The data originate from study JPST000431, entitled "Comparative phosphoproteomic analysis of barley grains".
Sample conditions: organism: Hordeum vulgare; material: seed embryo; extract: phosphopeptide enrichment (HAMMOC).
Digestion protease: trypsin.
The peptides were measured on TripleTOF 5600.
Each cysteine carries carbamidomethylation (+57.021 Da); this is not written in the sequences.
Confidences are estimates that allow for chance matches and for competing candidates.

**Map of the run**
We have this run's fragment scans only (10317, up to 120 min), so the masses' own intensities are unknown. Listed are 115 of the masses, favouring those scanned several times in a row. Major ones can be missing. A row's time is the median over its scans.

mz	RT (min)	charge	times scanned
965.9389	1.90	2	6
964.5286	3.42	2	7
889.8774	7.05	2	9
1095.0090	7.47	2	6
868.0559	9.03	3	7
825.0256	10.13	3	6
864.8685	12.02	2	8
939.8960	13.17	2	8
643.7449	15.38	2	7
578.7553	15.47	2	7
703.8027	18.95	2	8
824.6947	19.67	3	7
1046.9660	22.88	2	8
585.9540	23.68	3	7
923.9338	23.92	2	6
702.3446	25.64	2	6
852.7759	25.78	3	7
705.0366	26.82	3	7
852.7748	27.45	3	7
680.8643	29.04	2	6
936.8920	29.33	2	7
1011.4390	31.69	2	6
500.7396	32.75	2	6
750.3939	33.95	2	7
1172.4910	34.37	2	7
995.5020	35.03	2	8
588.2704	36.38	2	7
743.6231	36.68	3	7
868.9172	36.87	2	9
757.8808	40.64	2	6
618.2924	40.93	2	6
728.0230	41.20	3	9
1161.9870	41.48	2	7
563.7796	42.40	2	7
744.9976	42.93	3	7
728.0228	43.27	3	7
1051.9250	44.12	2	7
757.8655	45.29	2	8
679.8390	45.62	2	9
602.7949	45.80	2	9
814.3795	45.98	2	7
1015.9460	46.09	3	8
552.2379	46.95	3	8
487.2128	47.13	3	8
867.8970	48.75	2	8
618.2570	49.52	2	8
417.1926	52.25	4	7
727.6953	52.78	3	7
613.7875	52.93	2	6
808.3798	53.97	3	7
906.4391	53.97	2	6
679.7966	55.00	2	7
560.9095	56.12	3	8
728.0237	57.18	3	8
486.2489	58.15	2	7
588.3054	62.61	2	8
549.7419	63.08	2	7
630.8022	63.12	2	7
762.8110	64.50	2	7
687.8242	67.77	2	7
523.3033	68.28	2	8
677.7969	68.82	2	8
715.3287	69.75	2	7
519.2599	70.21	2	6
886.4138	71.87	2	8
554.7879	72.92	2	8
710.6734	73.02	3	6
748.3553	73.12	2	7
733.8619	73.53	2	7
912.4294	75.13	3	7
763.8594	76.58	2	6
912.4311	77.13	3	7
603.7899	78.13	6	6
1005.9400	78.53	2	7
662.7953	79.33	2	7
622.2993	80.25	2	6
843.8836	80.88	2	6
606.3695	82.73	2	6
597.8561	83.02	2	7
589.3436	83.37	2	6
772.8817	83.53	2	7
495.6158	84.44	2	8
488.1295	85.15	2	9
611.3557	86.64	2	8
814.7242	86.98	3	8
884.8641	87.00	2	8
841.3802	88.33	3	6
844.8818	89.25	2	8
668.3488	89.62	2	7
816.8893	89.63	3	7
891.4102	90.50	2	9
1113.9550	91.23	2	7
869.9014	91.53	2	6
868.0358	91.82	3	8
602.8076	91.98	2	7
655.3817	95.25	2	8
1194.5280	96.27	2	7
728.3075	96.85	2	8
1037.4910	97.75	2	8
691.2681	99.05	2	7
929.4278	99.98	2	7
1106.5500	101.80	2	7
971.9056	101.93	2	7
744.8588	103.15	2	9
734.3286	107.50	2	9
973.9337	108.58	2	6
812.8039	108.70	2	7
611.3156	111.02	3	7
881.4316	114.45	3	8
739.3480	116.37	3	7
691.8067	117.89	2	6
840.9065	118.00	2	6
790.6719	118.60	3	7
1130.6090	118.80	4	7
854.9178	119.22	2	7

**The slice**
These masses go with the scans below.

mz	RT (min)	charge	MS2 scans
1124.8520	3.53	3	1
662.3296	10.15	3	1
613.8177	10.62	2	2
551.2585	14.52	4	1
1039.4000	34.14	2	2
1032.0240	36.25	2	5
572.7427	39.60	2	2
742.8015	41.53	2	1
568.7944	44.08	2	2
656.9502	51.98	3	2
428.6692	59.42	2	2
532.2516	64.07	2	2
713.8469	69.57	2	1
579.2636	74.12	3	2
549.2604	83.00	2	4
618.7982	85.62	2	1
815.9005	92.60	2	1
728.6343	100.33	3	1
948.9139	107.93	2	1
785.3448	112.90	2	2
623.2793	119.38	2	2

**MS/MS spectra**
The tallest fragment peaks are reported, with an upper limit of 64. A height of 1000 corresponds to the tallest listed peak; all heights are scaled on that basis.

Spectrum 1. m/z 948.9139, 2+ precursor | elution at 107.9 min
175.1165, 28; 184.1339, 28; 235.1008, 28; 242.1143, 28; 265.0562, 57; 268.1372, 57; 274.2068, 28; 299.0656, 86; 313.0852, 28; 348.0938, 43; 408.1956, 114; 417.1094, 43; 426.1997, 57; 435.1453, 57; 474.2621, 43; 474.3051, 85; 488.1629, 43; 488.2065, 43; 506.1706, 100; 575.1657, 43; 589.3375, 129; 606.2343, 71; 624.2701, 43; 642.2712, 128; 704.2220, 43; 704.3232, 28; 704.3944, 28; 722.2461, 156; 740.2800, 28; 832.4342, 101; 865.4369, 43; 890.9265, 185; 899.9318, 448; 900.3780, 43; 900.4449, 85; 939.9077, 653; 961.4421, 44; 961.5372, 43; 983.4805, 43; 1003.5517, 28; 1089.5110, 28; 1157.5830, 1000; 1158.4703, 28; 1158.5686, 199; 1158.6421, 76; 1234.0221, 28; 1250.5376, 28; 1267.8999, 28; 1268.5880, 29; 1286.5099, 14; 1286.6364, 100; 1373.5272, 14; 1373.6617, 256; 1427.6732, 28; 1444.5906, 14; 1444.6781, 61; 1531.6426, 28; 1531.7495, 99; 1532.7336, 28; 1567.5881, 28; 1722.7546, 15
What each peak is: y1 +R = 175.1165; y4 +TVV = 474.3051; y5 +D = 589.3375; y8 +EQD = 961.4421; y10 +PV = 1157.5830; y11 +E = 1286.6364; y12 +S = 1373.6617; y13 +A = 1444.6781; y14 +S = 1531.7495; b2 +S[Phospho]P = 265.0562; y11-H2O = 1268.5880; y13-NH3 = 1427.6732; b3-H2O = 348.0938; b5-H3PO4 = 426.1997; b5-H2O = 506.1706; b7-H3PO4 = 642.2712; b7-H2O = 722.2461; precursor-H3PO4 2+ = 899.9318; precursor-H2O 2+ = 939.9077; int EQDD = 488.1629
Peptide call: S[Phospho]PTSASEPVEQDDTVVR, 0.99

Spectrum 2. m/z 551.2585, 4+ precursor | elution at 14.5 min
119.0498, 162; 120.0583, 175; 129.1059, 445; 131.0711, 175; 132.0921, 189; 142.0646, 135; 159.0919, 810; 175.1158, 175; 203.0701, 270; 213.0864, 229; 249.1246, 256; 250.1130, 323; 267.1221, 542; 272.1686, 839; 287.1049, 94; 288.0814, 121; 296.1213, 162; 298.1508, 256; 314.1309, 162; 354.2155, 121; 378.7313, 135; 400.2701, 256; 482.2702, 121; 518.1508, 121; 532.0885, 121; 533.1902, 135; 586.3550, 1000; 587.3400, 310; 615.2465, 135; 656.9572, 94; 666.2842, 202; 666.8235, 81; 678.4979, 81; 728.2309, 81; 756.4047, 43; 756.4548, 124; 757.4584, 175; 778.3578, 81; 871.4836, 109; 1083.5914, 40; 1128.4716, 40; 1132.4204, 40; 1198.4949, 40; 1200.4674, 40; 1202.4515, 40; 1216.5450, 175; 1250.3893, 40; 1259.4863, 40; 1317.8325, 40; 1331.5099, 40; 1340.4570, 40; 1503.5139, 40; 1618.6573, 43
What each peak is: y1 +R = 175.1158; y2 +P = 272.1686; y3 +K = 400.2701; y4 +W = 586.3550; y6 +GI = 756.4548; y6 2+ = 378.7313; y7 +D = 871.4836; y10 +DDD = 1216.5450; b11 2+ = 666.2842; b3-H2O = 354.2155; b10-H2O = 1198.4949; int PD = 213.0864; int DDG = 288.0814; int PDTWD = 615.2465; Imm-W = 159.0919
Peptide call: DKKPDTWDDDDDGIWKPR, 0.90

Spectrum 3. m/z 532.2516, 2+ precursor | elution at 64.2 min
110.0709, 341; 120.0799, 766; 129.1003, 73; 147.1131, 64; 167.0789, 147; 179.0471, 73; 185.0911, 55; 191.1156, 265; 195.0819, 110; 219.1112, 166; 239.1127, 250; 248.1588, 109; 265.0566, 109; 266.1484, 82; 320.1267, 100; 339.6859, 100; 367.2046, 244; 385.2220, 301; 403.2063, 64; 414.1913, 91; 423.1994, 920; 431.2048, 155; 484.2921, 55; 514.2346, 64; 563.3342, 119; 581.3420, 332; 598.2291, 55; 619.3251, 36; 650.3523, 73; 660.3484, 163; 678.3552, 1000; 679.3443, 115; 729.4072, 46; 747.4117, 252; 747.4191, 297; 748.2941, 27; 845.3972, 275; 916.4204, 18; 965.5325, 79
What each peak is: y1 +K = 147.1131; y2 +T = 248.1588; y3 +H = 385.2220; y4 +V = 484.2921; y5 +P = 581.3420; y7 +PS[Phospho] = 845.3972; y7 2+ = 423.1994; y8 +A = 916.4204; b2 +FA = 219.1112; y3-H2O = 367.2046; y5-H2O = 563.3342; y6-H3PO4 = 650.3523; y7-H3PO4 = 747.4117; y7-H2O 2+ = 414.1913; a2 = 191.1156; int HT = 239.1127; int PS[Phospho] = 265.0566; Imm-H = 110.0709; Imm-F = 120.0799
Peptide call: FAPS[Phospho]PVHTK, 0.99

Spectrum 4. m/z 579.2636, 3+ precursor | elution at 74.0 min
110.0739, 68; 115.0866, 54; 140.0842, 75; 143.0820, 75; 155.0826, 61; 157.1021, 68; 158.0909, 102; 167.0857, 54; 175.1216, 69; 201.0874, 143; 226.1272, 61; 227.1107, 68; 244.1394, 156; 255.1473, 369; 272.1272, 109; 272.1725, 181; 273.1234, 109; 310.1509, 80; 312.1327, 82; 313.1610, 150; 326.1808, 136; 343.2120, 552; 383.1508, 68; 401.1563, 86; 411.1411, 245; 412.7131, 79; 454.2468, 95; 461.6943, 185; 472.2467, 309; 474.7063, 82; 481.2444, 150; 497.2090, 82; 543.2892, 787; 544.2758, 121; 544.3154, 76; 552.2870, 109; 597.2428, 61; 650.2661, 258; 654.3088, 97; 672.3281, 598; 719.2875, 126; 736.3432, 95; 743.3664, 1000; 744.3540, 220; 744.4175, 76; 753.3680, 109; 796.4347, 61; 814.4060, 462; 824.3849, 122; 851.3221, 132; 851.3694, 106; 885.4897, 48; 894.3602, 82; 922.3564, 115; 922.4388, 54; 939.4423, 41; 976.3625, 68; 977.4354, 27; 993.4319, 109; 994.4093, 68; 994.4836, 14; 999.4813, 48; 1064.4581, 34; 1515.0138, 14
What each peak is: y1 +R = 175.1216; y2 +P = 272.1725; y3 +A = 343.2120; y4 +E = 472.2467; y5 +A = 543.2892; y6 +E = 672.3281; y7 +A = 743.3664; y8 +A = 814.4060; y10 +NA = 999.4813; b2 +SR = 244.1394; b3 +S[Phospho] = 411.1411; b6 +PAA = 650.2661; b9 2+ +SNA = 461.6943; b10 +A = 993.4319; b10 2+ = 497.2090; b11 +A = 1064.4581; b12 2+ +E = 597.2428; y1-NH3 = 158.0909; y2-NH3 = 255.1473; y3-NH3 = 326.1808; y4-H2O = 454.2468; y6-H2O = 654.3088; b2-H2O = 226.1272; b2-NH3 = 227.1107; b3-H3PO4 = 313.1610; b5-H3PO4 = 481.2444; b6-H3PO4 = 552.2870; b7-H2O = 719.2875; b8-H3PO4 = 753.3680; b9-H3PO4 = 824.3849; a3 = 383.1508; int AA-CO = 115.0866; int AA = 143.0820; int AE = 201.0874
Peptide call: SRS[Phospho]PAASNAAAEAEAPR, 0.95

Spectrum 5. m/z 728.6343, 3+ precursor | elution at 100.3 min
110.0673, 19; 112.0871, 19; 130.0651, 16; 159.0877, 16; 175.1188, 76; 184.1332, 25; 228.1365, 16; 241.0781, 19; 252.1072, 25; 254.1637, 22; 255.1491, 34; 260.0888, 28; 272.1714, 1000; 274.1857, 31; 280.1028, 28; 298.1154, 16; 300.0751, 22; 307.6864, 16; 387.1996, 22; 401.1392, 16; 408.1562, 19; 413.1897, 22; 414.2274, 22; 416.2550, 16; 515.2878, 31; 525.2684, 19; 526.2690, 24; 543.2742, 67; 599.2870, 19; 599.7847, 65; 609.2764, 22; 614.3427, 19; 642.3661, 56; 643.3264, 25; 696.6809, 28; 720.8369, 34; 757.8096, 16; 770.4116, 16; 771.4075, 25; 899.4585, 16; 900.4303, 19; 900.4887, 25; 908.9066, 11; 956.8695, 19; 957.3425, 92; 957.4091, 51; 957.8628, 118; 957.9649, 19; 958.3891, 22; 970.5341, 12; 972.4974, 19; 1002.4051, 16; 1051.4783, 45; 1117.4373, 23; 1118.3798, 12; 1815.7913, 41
What each peak is: y1 +R = 175.1188; y2 +P = 272.1714; y3 +D = 387.1996; b5 = 642.3661; b6 +Q = 770.4116; b7 +E = 899.4585; b9 2+ +AD = 543.2742; b15 2+ = 956.8695; y2-H2O = 254.1637; y2-NH3 = 255.1491; b4-H2O = 525.2684; b4-NH3 = 526.2690; int VQ = 228.1365; Imm-R-NH3 = 112.0871
Peptide call: RKEEVQEADS[Phospho]DEDWDPR, 0.90

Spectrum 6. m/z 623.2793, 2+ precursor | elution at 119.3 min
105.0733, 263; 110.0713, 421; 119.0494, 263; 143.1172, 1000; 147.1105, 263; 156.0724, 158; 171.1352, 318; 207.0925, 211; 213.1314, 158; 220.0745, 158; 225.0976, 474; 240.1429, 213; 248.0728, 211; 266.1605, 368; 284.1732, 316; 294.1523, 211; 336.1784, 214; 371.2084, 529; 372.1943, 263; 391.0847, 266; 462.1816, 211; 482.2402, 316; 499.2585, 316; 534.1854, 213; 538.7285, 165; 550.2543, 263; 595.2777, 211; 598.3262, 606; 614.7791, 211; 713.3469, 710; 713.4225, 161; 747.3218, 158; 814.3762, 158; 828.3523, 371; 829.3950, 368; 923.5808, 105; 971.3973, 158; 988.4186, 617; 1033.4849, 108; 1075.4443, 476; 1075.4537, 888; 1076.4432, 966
What each peak is: y1 +K = 147.1105; y2 +H = 284.1732; y3 +S = 371.2084; y4 +Q = 499.2585; y5 +V = 598.3262; y6 +D = 713.3469; y8 +CD = 988.4186; y9 +S = 1075.4443; y2-H2O = 266.1605; y4-NH3 = 482.2402; y8-NH3 = 971.3973; a2 = 143.1172; int SH = 225.0976; Imm-H = 110.0713
Peptide call: GISCDDVQSHK, 0.99

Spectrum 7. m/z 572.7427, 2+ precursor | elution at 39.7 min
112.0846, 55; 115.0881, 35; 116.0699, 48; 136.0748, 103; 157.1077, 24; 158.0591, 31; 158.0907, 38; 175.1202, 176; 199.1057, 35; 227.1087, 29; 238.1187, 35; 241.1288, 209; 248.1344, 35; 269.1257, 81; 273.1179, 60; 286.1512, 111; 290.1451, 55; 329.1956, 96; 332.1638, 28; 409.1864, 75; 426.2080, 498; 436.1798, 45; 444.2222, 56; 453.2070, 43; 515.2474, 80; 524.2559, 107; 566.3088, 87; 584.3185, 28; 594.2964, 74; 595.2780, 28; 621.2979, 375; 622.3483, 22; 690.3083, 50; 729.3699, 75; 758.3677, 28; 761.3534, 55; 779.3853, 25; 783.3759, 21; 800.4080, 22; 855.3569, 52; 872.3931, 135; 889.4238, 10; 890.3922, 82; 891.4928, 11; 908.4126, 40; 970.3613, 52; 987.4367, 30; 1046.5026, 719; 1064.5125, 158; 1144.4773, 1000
What each peak is: y1 +R = 175.1202; y2 +D = 290.1451; y3 +Y = 453.2070; y4 +A = 524.2559; y5 +P = 621.2979; b2 +RE = 286.1512; b8 = 970.3613; y1-H2O = 157.1077; y1-NH3 = 158.0907; y2-NH3 = 273.1179; y3-NH3 = 436.1798; y6-H3PO4 = 690.3083; y7-H3PO4 = 761.3534; y8-H3PO4 = 890.3922; b2-NH3 = 269.1257; b4-H3PO4 = 426.2080; b6-H3PO4 = 594.2964; b8-H3PO4 = 872.3931; a3 = 329.1956; precursor = 1144.4773; Imm-Y = 136.0748
Peptide call: REAS[Phospho]PAYDR, 0.99

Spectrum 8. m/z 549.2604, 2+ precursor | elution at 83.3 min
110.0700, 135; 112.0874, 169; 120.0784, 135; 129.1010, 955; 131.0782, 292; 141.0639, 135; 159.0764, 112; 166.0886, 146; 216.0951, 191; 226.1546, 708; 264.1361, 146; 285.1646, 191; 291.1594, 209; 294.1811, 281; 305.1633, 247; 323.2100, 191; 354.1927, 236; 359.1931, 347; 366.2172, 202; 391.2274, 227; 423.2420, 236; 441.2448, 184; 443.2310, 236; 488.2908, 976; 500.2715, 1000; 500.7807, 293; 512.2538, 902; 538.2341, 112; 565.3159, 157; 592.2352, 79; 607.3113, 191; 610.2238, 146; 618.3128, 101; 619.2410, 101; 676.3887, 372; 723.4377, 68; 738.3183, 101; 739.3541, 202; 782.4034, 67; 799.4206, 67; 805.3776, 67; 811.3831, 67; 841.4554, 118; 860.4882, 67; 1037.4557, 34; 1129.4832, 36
What each peak is: y1 +F = 166.0886; y2 +K = 294.1811; y3 +P = 391.2274; y4 +P = 488.2908; y6 +RS[Phospho] = 811.3831; b2 +AS = 159.0764; b3 +G = 216.0951; b5 +AR = 443.2310; b6 +S[Phospho] = 610.2238; y8-H3PO4 = 841.4554; b2-H2O = 141.0639; b6-H3PO4 = 512.2538; b6-H2O = 592.2352; b7-H3PO4 2+ = 305.1633; precursor-H3PO4 2+ = 500.2715; int PK = 226.1546; int GAR = 285.1646; Imm-R-NH3 = 112.0874; Imm-F = 120.0784
Peptide call: ASGARS[Phospho]PPKF, 0.99

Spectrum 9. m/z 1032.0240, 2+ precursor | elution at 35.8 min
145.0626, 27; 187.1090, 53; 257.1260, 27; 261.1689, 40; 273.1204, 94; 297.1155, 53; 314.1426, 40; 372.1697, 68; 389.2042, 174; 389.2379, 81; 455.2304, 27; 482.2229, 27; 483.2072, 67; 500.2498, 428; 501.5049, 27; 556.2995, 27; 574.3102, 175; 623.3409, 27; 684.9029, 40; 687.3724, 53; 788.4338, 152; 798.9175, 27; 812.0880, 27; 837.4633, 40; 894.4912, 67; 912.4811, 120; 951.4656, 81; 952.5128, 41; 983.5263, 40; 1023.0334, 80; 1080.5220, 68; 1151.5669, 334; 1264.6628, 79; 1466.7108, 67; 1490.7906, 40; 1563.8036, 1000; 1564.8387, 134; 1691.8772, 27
What each peak is: y7 = 687.3724; y8 +T = 788.4338; y10 +EY = 1080.5220; y11 +A = 1151.5669; y12 +L = 1264.6628; y15 +PTT = 1563.8036; y16 +Q = 1691.8772; b2 +VS = 187.1090; b5 +GQQ = 500.2498; b9 = 912.4811; b10 +A = 983.5263; b9-H2O = 894.4912; precursor-H2O 2+ = 1023.0334; int SG = 145.0626; int QQ = 257.1260; int SGQ = 273.1204; int QQPT = 455.2304
Peptide call: VSGQQPTTLAEYTLGQGANK, 0.90

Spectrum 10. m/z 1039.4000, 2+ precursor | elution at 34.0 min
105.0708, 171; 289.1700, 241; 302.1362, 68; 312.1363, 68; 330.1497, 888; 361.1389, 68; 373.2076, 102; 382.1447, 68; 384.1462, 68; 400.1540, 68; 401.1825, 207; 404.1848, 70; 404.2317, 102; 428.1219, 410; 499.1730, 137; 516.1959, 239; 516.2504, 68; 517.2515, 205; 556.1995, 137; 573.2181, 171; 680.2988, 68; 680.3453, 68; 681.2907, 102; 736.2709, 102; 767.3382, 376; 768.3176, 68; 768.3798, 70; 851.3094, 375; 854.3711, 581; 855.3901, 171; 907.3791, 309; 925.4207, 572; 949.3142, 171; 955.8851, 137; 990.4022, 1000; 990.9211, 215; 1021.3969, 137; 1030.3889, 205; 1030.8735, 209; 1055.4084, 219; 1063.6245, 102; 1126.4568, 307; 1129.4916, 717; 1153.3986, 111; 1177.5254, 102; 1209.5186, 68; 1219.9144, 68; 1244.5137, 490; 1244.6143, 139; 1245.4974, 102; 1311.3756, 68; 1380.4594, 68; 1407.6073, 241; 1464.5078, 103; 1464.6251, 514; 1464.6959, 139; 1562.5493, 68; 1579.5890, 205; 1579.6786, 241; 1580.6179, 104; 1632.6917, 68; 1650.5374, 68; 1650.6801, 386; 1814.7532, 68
What each peak is: y5 = 517.2515; y6 +Y = 680.2988; y7 +S = 767.3382; y8 +S = 854.3711; y9 +A = 925.4207; y11 +GF = 1129.4916; y12 +D = 1244.5137; y13 +Y = 1407.6073; y14 +G = 1464.6251; y16 +AD = 1650.6801; y17 2+ +Y = 907.3791; y18 2+ +P = 955.8851; b3 +S[Phospho]PY = 428.1219; b8 = 949.3142; b10 +GF = 1153.3986; y16-H2O = 1632.6917; b3-H3PO4 = 330.1497; b4-H3PO4 = 401.1825; b8-H3PO4 = 851.3094; b10-H3PO4 = 1055.4084; b11-H3PO4 = 1126.4568; b13-H2O = 1380.4594; precursor-H3PO4 2+ = 990.4022; precursor-H2O 2+ = 1030.3889; precursor-NH3 2+ = 1030.8735
Peptide call: S[Phospho]PYADGYDGFASSYNNGGR, 0.99

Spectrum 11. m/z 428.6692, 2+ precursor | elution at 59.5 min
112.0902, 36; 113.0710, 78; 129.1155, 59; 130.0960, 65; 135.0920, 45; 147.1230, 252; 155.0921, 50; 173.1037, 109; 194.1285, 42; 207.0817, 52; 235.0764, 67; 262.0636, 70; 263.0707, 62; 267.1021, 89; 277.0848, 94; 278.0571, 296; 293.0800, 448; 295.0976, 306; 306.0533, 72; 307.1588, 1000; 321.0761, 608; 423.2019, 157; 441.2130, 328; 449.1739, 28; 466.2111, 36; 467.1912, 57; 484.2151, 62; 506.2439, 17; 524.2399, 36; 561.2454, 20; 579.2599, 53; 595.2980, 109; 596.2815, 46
What each peak is: nothing assigned
Peptide call: unassigned

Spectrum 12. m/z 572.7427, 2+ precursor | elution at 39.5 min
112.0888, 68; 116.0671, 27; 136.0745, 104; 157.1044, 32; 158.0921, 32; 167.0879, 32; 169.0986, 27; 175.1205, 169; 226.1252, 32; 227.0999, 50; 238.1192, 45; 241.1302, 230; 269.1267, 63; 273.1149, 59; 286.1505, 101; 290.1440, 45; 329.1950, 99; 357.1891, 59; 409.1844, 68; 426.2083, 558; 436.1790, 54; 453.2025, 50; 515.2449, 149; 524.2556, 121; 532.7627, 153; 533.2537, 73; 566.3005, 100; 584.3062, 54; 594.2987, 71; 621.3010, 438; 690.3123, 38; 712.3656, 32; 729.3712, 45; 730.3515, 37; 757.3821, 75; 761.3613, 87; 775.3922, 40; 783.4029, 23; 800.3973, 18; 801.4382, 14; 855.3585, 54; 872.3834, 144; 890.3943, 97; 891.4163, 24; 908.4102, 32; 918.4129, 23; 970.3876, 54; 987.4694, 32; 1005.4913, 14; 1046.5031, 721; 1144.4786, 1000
The same precursor as scan 7 and at about the same time. Shared peaks include scan 7's b2, y1, y2, y3, y4 and y5.
What each peak is: y1 +R = 175.1205; y2 +D = 290.1440; y3 +Y = 453.2025; y4 +A = 524.2556; y5 +P = 621.3010; b2 +RE = 286.1505; b3 +A = 357.1891; y1-NH3 = 158.0921; y2-NH3 = 273.1149; y3-NH3 = 436.1790; y6-H3PO4 = 690.3123; y7-H3PO4 = 761.3613; y8-H3PO4 = 890.3943; b2-NH3 = 269.1267; b4-H3PO4 = 426.2083; b6-H3PO4 = 594.2987; b8-H3PO4 = 872.3834; a3 = 329.1950; precursor = 1144.4786; int PA = 169.0986; Imm-R-NH3 = 112.0888; Imm-Y = 136.0745
Peptide call: REAS[Phospho]PAYDR, 0.99

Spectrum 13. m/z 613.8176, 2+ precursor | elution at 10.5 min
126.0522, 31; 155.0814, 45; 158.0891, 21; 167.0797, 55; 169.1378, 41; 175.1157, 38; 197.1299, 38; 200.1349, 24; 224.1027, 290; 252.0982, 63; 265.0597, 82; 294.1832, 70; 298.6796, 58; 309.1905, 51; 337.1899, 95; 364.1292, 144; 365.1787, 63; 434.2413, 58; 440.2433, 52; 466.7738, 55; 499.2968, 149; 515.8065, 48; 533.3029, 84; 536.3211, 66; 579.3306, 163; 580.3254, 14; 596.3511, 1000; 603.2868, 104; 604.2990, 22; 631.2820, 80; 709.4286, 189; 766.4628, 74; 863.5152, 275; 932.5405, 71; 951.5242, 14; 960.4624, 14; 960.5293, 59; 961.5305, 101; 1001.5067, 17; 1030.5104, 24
What each peak is: y1 +R = 175.1157; y5 = 499.2968; y6 +P = 596.3511; y6 2+ = 298.6796; y7 +L = 709.4286; y8 +G = 766.4628; y9 +P = 863.5152; y10 +S[Phospho] = 1030.5104; b2 +VP = 197.1299; b3 +S[Phospho] = 364.1292; b6 +PGL = 631.2820; y6-NH3 = 579.3306; y10-H3PO4 = 932.5405; y10-H3PO4 2+ = 466.7738; b6-H3PO4 = 533.3029; a6 = 603.2868; int PG = 155.0814; int PS[Phospho] = 265.0597; int PPV = 294.1832
Peptide call: VPS[Phospho]PGLPPVGAR, 0.99

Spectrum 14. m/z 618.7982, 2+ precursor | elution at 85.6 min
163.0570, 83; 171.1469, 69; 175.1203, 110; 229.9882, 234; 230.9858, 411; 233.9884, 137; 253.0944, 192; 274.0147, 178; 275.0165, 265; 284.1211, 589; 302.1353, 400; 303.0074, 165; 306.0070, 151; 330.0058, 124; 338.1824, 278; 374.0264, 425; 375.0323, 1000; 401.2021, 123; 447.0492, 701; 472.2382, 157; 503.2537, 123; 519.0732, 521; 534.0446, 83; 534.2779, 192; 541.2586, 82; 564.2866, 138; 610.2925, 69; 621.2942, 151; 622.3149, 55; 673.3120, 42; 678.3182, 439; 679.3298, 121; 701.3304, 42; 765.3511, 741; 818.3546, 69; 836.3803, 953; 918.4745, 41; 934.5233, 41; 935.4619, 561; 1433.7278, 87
What each peak is: y1 +R = 175.1203; y2 +Y = 338.1824; y4 +PE = 564.2866; y5 +G = 621.2942; y6 +G = 678.3182; y7 +S = 765.3511; y8 +A = 836.3803; y9 +V = 935.4619; b3 +DSV = 302.1353; b4 +V = 401.2021; b5 +A = 472.2382; b8 +SGG = 673.3120; b3-H2O = 284.1211; b6-H2O = 541.2586; precursor-NH3 2+ = 610.2925
Peptide call: DSVVASGGPEYR, 0.99

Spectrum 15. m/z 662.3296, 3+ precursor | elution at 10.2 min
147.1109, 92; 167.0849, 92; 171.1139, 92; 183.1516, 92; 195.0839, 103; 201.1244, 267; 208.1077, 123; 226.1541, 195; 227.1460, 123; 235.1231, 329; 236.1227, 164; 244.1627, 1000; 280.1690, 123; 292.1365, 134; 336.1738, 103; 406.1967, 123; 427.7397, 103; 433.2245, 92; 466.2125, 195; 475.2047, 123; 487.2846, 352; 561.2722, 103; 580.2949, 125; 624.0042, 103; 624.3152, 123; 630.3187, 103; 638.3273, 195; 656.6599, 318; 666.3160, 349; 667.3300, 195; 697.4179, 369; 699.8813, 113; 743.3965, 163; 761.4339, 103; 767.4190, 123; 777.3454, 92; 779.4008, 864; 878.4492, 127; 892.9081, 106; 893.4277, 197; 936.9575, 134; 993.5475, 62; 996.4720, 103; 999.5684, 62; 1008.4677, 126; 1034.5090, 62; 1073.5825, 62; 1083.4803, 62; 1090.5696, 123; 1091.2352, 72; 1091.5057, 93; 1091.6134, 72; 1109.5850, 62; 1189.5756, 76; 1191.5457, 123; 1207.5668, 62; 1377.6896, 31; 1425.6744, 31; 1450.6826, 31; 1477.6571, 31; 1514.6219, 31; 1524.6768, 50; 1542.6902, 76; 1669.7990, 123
What each peak is: y1 +K = 147.1109; y2 +P = 244.1627; y5 +GSV = 487.2846; y7 +PI = 697.4179; y10 +GSS[Phospho] = 1008.4677; y18 2+ = 892.9081; b2 +LS = 201.1244; b7 = 666.3160; b8 +I = 779.4008; b11 +PTG = 1034.5090; b12 2+ +S = 561.2722; y2-H2O = 226.1541; y11-H2O = 1091.5057; precursor-NH3 3+ = 656.6599; int HG = 195.0839; int PHG = 292.1365
Peptide call: LSSSPHGIPTGSS[Phospho]PIGSVPK, 0.90; or LSSSPHGIPTGS[Phospho]SPIGSVPK, 0.05
These differ only in where the modification sits.

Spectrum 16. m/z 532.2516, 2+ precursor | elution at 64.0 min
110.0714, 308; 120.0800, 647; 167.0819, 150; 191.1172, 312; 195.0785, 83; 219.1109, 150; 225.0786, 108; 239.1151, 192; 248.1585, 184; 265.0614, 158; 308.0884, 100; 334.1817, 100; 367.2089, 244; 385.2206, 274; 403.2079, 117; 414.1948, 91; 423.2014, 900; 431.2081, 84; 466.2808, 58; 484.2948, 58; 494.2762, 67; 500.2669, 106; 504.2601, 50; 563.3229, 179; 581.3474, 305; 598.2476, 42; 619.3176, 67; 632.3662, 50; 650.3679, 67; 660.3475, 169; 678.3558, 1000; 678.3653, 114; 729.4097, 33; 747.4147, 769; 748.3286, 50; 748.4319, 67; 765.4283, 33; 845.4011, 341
The same precursor as scan 3 and at about the same time. Recurring here: scan 3's b2, y2, y3, y4, y5, y7 and y7 2+.
What each peak is: y2 +TK = 248.1585; y3 +H = 385.2206; y4 +V = 484.2948; y5 +P = 581.3474; y6 +S[Phospho] = 748.3286; y7 +P = 845.4011; y7 2+ = 423.2014; b2 +FA = 219.1109; y3-H2O = 367.2089; y4-H2O = 466.2808; y5-H2O = 563.3229; y6-H3PO4 = 650.3679; y7-H3PO4 = 747.4147; y7-H2O 2+ = 414.1948; a2 = 191.1172; int HT = 239.1151; int PS[Phospho] = 265.0614; Imm-H = 110.0714; Imm-F = 120.0800
Peptide call: FAPS[Phospho]PVHTK, 0.99

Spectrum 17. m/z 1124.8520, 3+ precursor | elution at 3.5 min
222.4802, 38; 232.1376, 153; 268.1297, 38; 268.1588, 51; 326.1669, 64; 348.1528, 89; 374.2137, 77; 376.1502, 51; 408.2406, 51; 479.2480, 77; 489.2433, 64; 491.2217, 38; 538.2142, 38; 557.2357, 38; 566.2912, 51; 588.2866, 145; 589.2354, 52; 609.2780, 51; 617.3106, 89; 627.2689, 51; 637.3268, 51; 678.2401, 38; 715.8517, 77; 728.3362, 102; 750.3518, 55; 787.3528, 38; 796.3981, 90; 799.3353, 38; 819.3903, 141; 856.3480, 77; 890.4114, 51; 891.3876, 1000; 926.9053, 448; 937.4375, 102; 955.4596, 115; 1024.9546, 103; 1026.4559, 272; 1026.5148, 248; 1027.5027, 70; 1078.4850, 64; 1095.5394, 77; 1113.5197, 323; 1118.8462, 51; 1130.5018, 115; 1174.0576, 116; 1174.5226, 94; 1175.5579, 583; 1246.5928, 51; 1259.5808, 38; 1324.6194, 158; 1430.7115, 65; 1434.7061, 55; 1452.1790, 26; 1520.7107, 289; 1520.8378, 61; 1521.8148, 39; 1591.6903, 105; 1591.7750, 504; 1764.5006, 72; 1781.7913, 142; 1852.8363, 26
What each peak is: y2 +GR = 232.1376; y4 +AA = 374.2137; y5 +D = 489.2433; y6 +Q = 617.3106; y8 +TT = 819.3903; y12 = 1175.5579; y12 2+ = 588.2866; y13 +A = 1246.5928; y15 +PS = 1430.7115; y15 2+ = 715.8517; y16 2+ +S[Phospho] = 799.3353; y18 +PS = 1781.7913; y18 2+ = 891.3876; y19 +A = 1852.8363; y19 2+ = 926.9053; y21 2+ +PV = 1024.9546; y23 2+ +PN = 1130.5018; b7 = 627.2689; b10 +TQV = 955.4596; b12 +AS = 1113.5197; b14 +PN = 1324.6194; b16 +PV = 1520.7107; b17 +A = 1591.7750; y16-H3PO4 2+ = 750.3518; b10-H2O = 937.4375; precursor-H2O 3+ = 1118.8462
Peptide call: APANDSATQVASPNPVAPSS[Phospho]PSAPTSATTQDAAGR, 0.85

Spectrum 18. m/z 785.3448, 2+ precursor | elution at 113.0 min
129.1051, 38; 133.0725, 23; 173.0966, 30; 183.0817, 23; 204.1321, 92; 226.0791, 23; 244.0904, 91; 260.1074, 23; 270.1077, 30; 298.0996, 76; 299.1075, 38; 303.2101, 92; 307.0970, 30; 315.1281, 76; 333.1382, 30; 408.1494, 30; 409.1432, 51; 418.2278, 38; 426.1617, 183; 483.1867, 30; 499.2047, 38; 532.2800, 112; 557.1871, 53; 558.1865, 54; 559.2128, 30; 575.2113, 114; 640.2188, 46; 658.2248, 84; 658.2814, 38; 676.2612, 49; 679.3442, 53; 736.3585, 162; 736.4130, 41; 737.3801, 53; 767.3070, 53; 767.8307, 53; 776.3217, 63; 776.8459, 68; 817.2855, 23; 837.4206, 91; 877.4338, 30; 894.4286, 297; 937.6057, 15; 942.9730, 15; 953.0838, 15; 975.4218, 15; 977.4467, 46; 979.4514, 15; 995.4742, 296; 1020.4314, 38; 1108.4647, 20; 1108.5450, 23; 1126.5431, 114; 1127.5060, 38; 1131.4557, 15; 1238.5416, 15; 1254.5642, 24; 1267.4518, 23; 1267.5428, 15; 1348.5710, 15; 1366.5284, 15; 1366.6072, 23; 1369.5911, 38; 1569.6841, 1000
What each peak is: y2 +GK = 204.1321; y4 +DV = 418.2278; y5 +N = 532.2800; y6 +F = 679.3442; y7 +G = 736.3585; y8 +T = 837.4206; y9 +G = 894.4286; y10 +T = 995.4742; y12 +QM = 1254.5642; y13 +D = 1369.5911; b5 = 575.2113; b6 +T = 676.2612; b3-H2O = 298.0996; b4-H2O = 426.1617; b5-NH3 = 558.1865; b13-H2O = 1348.5710; precursor-NH3 2+ = 776.8459; precursor = 1569.6841; int ADQ = 315.1281
Peptide call: EADQMTGTGFNDVGK, 0.99

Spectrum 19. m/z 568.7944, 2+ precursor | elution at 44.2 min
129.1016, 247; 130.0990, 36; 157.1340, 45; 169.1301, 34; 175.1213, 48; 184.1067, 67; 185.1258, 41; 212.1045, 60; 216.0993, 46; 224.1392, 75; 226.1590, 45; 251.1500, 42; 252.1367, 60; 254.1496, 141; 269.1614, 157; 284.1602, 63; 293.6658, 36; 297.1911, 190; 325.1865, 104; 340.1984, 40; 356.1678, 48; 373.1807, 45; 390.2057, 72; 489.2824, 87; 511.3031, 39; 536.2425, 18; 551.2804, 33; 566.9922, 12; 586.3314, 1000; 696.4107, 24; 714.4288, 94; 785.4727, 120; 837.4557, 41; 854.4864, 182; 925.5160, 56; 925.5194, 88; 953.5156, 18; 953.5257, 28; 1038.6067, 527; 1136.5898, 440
What each peak is: y1 +R = 175.1213; y3 +SQ = 390.2057; y4 +V = 489.2824; y5 +P = 586.3314; y5 2+ = 293.6658; y6 +K = 714.4288; y7 +A = 785.4727; b2 +IA = 185.1258; y3-NH3 = 373.1807; y6-H2O = 696.4107; y8-H3PO4 = 854.4864; y9-H3PO4 = 925.5194; b3-H3PO4 = 254.1496; b4-H3PO4 = 325.1865; a2 = 157.1340; precursor = 1136.5898; int SQ = 216.0993; int PVS = 284.1602; int AKP = 297.1911
Peptide call: IAS[Phospho]AKPVSQR, 0.99

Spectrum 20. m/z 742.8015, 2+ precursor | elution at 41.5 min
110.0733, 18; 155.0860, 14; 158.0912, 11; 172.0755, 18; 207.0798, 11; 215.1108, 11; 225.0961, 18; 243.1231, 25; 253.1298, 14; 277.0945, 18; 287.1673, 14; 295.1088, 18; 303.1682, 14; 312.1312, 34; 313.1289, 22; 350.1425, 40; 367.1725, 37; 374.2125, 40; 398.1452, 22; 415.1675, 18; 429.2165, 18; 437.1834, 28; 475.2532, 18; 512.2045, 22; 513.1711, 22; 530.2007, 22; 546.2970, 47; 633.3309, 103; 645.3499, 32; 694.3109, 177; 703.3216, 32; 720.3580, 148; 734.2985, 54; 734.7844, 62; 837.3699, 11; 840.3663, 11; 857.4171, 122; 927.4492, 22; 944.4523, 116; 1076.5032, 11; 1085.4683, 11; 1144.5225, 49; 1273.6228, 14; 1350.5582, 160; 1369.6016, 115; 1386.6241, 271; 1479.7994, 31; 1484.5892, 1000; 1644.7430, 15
What each peak is: y4 = 374.2125; y5 +T = 475.2532; y6 +A = 546.2970; y7 +S = 633.3309; y8 +S = 720.3580; y9 +H = 857.4171; y9 2+ = 429.2165; y10 +S = 944.4523; y1-NH3 = 158.0912; y8-NH3 = 703.3216; y12-H3PO4 = 1144.5225; b3-H2O = 225.0961; b4-H3PO4 = 312.1312; b6-H3PO4 = 530.2007; a3 = 215.1108; precursor = 1484.5892; Imm-H = 110.0733
Peptide call: NGAS[Phospho]MSHSSATAGAR, 0.98

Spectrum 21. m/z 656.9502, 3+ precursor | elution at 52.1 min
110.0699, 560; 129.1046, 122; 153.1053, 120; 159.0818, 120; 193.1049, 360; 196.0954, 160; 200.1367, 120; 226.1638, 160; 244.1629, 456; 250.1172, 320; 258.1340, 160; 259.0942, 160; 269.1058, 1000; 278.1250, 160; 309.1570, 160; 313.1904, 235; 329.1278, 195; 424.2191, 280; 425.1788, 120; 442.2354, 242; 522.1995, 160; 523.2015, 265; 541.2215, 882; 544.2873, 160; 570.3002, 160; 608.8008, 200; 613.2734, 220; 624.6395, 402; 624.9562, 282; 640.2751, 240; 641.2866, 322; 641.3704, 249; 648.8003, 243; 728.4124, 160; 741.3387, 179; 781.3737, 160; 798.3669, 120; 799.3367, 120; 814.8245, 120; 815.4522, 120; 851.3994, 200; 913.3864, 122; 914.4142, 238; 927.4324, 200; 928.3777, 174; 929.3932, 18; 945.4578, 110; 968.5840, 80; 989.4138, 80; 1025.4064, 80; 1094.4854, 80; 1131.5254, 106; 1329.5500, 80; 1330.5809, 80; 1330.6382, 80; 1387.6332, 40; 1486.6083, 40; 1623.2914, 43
What each peak is: y2 +PK = 244.1629; y8 = 913.3864; y12 = 1329.5500; b2 +HM = 269.1058; b5 +TNG = 541.2215; b6 +V = 640.2751; b7 +T = 741.3387; b8 +G = 798.3669; y3-H3PO4 = 313.1904; y4-H3PO4 = 442.2354; y4-H2O = 522.1995; y6-H3PO4 = 641.3704; y9-NH3 = 1025.4064; y13-H3PO4 = 1330.6382; b5-H2O = 523.2015; int AK = 200.1367; Imm-H = 110.0699
Peptide call: HMTNGVTGEESSAKES[Phospho]PK, 0.98

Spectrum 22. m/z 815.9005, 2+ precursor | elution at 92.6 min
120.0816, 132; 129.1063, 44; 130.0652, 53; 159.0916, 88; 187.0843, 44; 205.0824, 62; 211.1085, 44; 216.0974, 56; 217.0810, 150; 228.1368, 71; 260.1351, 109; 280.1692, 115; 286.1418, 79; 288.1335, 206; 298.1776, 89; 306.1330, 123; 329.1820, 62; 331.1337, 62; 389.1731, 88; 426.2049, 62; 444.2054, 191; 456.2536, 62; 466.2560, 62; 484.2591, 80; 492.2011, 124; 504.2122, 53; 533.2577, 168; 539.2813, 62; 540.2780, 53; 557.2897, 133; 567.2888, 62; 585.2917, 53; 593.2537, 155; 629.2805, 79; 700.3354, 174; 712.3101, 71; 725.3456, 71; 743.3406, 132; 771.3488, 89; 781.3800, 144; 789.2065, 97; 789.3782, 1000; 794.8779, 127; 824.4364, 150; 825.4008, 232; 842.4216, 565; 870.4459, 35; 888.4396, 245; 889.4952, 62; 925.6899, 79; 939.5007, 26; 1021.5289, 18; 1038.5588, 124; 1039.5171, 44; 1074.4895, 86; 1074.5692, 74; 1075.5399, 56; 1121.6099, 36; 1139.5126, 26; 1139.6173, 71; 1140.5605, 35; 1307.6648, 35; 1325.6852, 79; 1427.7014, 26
What each peak is: y2 +DA = 205.0824; y3 +T = 306.1330; y4 +W = 492.2011; y5 +T = 593.2537; y7 +PV = 789.3782; y8 +V = 888.4396; y10 +GE = 1074.4895; b2 +LN = 228.1368; b3 +T = 329.1820; b4 +D = 444.2054; b5 +I = 557.2897; b8 +GEV = 842.4216; b10 +PV = 1038.5588; b12 +TW = 1325.6852; y8-H2O = 870.4459; b2-NH3 = 211.1085; b4-H2O = 426.2049; b5-H2O = 539.2813; b7-H2O = 725.3456; b8-NH3 = 825.4008; b10-NH3 = 1021.5289; b12-H2O = 1307.6648; int NT = 216.0974; int TD = 217.0810; int DIG = 286.1418; int TW = 288.1335; int PVT = 298.1776; Imm-W = 159.0916
Peptide call: LNTDIGEVPVTWTDA, 0.99

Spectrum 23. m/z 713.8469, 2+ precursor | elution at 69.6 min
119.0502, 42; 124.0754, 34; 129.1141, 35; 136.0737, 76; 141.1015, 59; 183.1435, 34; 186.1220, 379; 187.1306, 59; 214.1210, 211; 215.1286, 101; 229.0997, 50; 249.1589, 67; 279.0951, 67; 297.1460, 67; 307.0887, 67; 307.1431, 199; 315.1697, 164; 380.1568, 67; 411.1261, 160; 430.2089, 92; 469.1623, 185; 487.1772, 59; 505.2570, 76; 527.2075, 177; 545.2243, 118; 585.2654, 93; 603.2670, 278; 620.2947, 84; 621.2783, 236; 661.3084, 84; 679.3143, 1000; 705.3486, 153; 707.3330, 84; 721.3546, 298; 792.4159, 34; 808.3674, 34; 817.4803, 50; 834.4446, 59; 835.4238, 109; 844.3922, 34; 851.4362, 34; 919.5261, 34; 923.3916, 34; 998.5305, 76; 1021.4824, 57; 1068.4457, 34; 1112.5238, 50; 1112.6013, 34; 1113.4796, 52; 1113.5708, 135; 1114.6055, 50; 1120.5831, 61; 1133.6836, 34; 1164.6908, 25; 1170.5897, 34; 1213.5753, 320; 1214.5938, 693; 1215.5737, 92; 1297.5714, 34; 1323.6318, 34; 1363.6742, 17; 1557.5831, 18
What each peak is: y2 +CK = 307.1431; y6 = 721.3546; y7 +I = 834.4446; y9 +DY = 1112.5238; y10 +T = 1213.5753; b2 +NV = 214.1210; b3 +T = 315.1697; b9 = 1021.4824; a2 = 186.1220; Imm-Y = 136.0737
Peptide call: NVTDYITDVVCK, 0.99

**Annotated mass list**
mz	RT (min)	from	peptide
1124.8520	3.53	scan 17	APANDSATQVASPNPVAPSS[Phospho]PSAPTSATTQDAAGR
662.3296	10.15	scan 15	LSSSPHGIPTGSS[Phospho]PIGSVPK (site uncertain)
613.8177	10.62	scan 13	VPS[Phospho]PGLPPVGAR
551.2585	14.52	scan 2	DKKPDTWDDDDDGIWKPR
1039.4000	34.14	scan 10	S[Phospho]PYADGYDGFASSYNNGGR
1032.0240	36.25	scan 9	VSGQQPTTLAEYTLGQGANK
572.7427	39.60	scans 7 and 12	REAS[Phospho]PAYDR
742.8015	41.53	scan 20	NGAS[Phospho]MSHSSATAGAR
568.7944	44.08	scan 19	IAS[Phospho]AKPVSQR
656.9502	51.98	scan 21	HMTNGVTGEESSAKES[Phospho]PK
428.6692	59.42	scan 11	no label
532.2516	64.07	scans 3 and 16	FAPS[Phospho]PVHTK
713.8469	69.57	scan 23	NVTDYITDVVCK
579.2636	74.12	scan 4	SRS[Phospho]PAASNAAAEAEAPR
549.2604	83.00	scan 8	ASGARS[Phospho]PPKF
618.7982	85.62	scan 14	DSVVASGGPEYR
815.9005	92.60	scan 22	LNTDIGEVPVTWTDA
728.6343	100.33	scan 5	RKEEVQEADS[Phospho]DEDWDPR
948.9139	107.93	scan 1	S[Phospho]PTSASEPVEQDDTVVR
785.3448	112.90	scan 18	EADQMTGTGFNDVGK
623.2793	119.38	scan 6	GISCDDVQSHK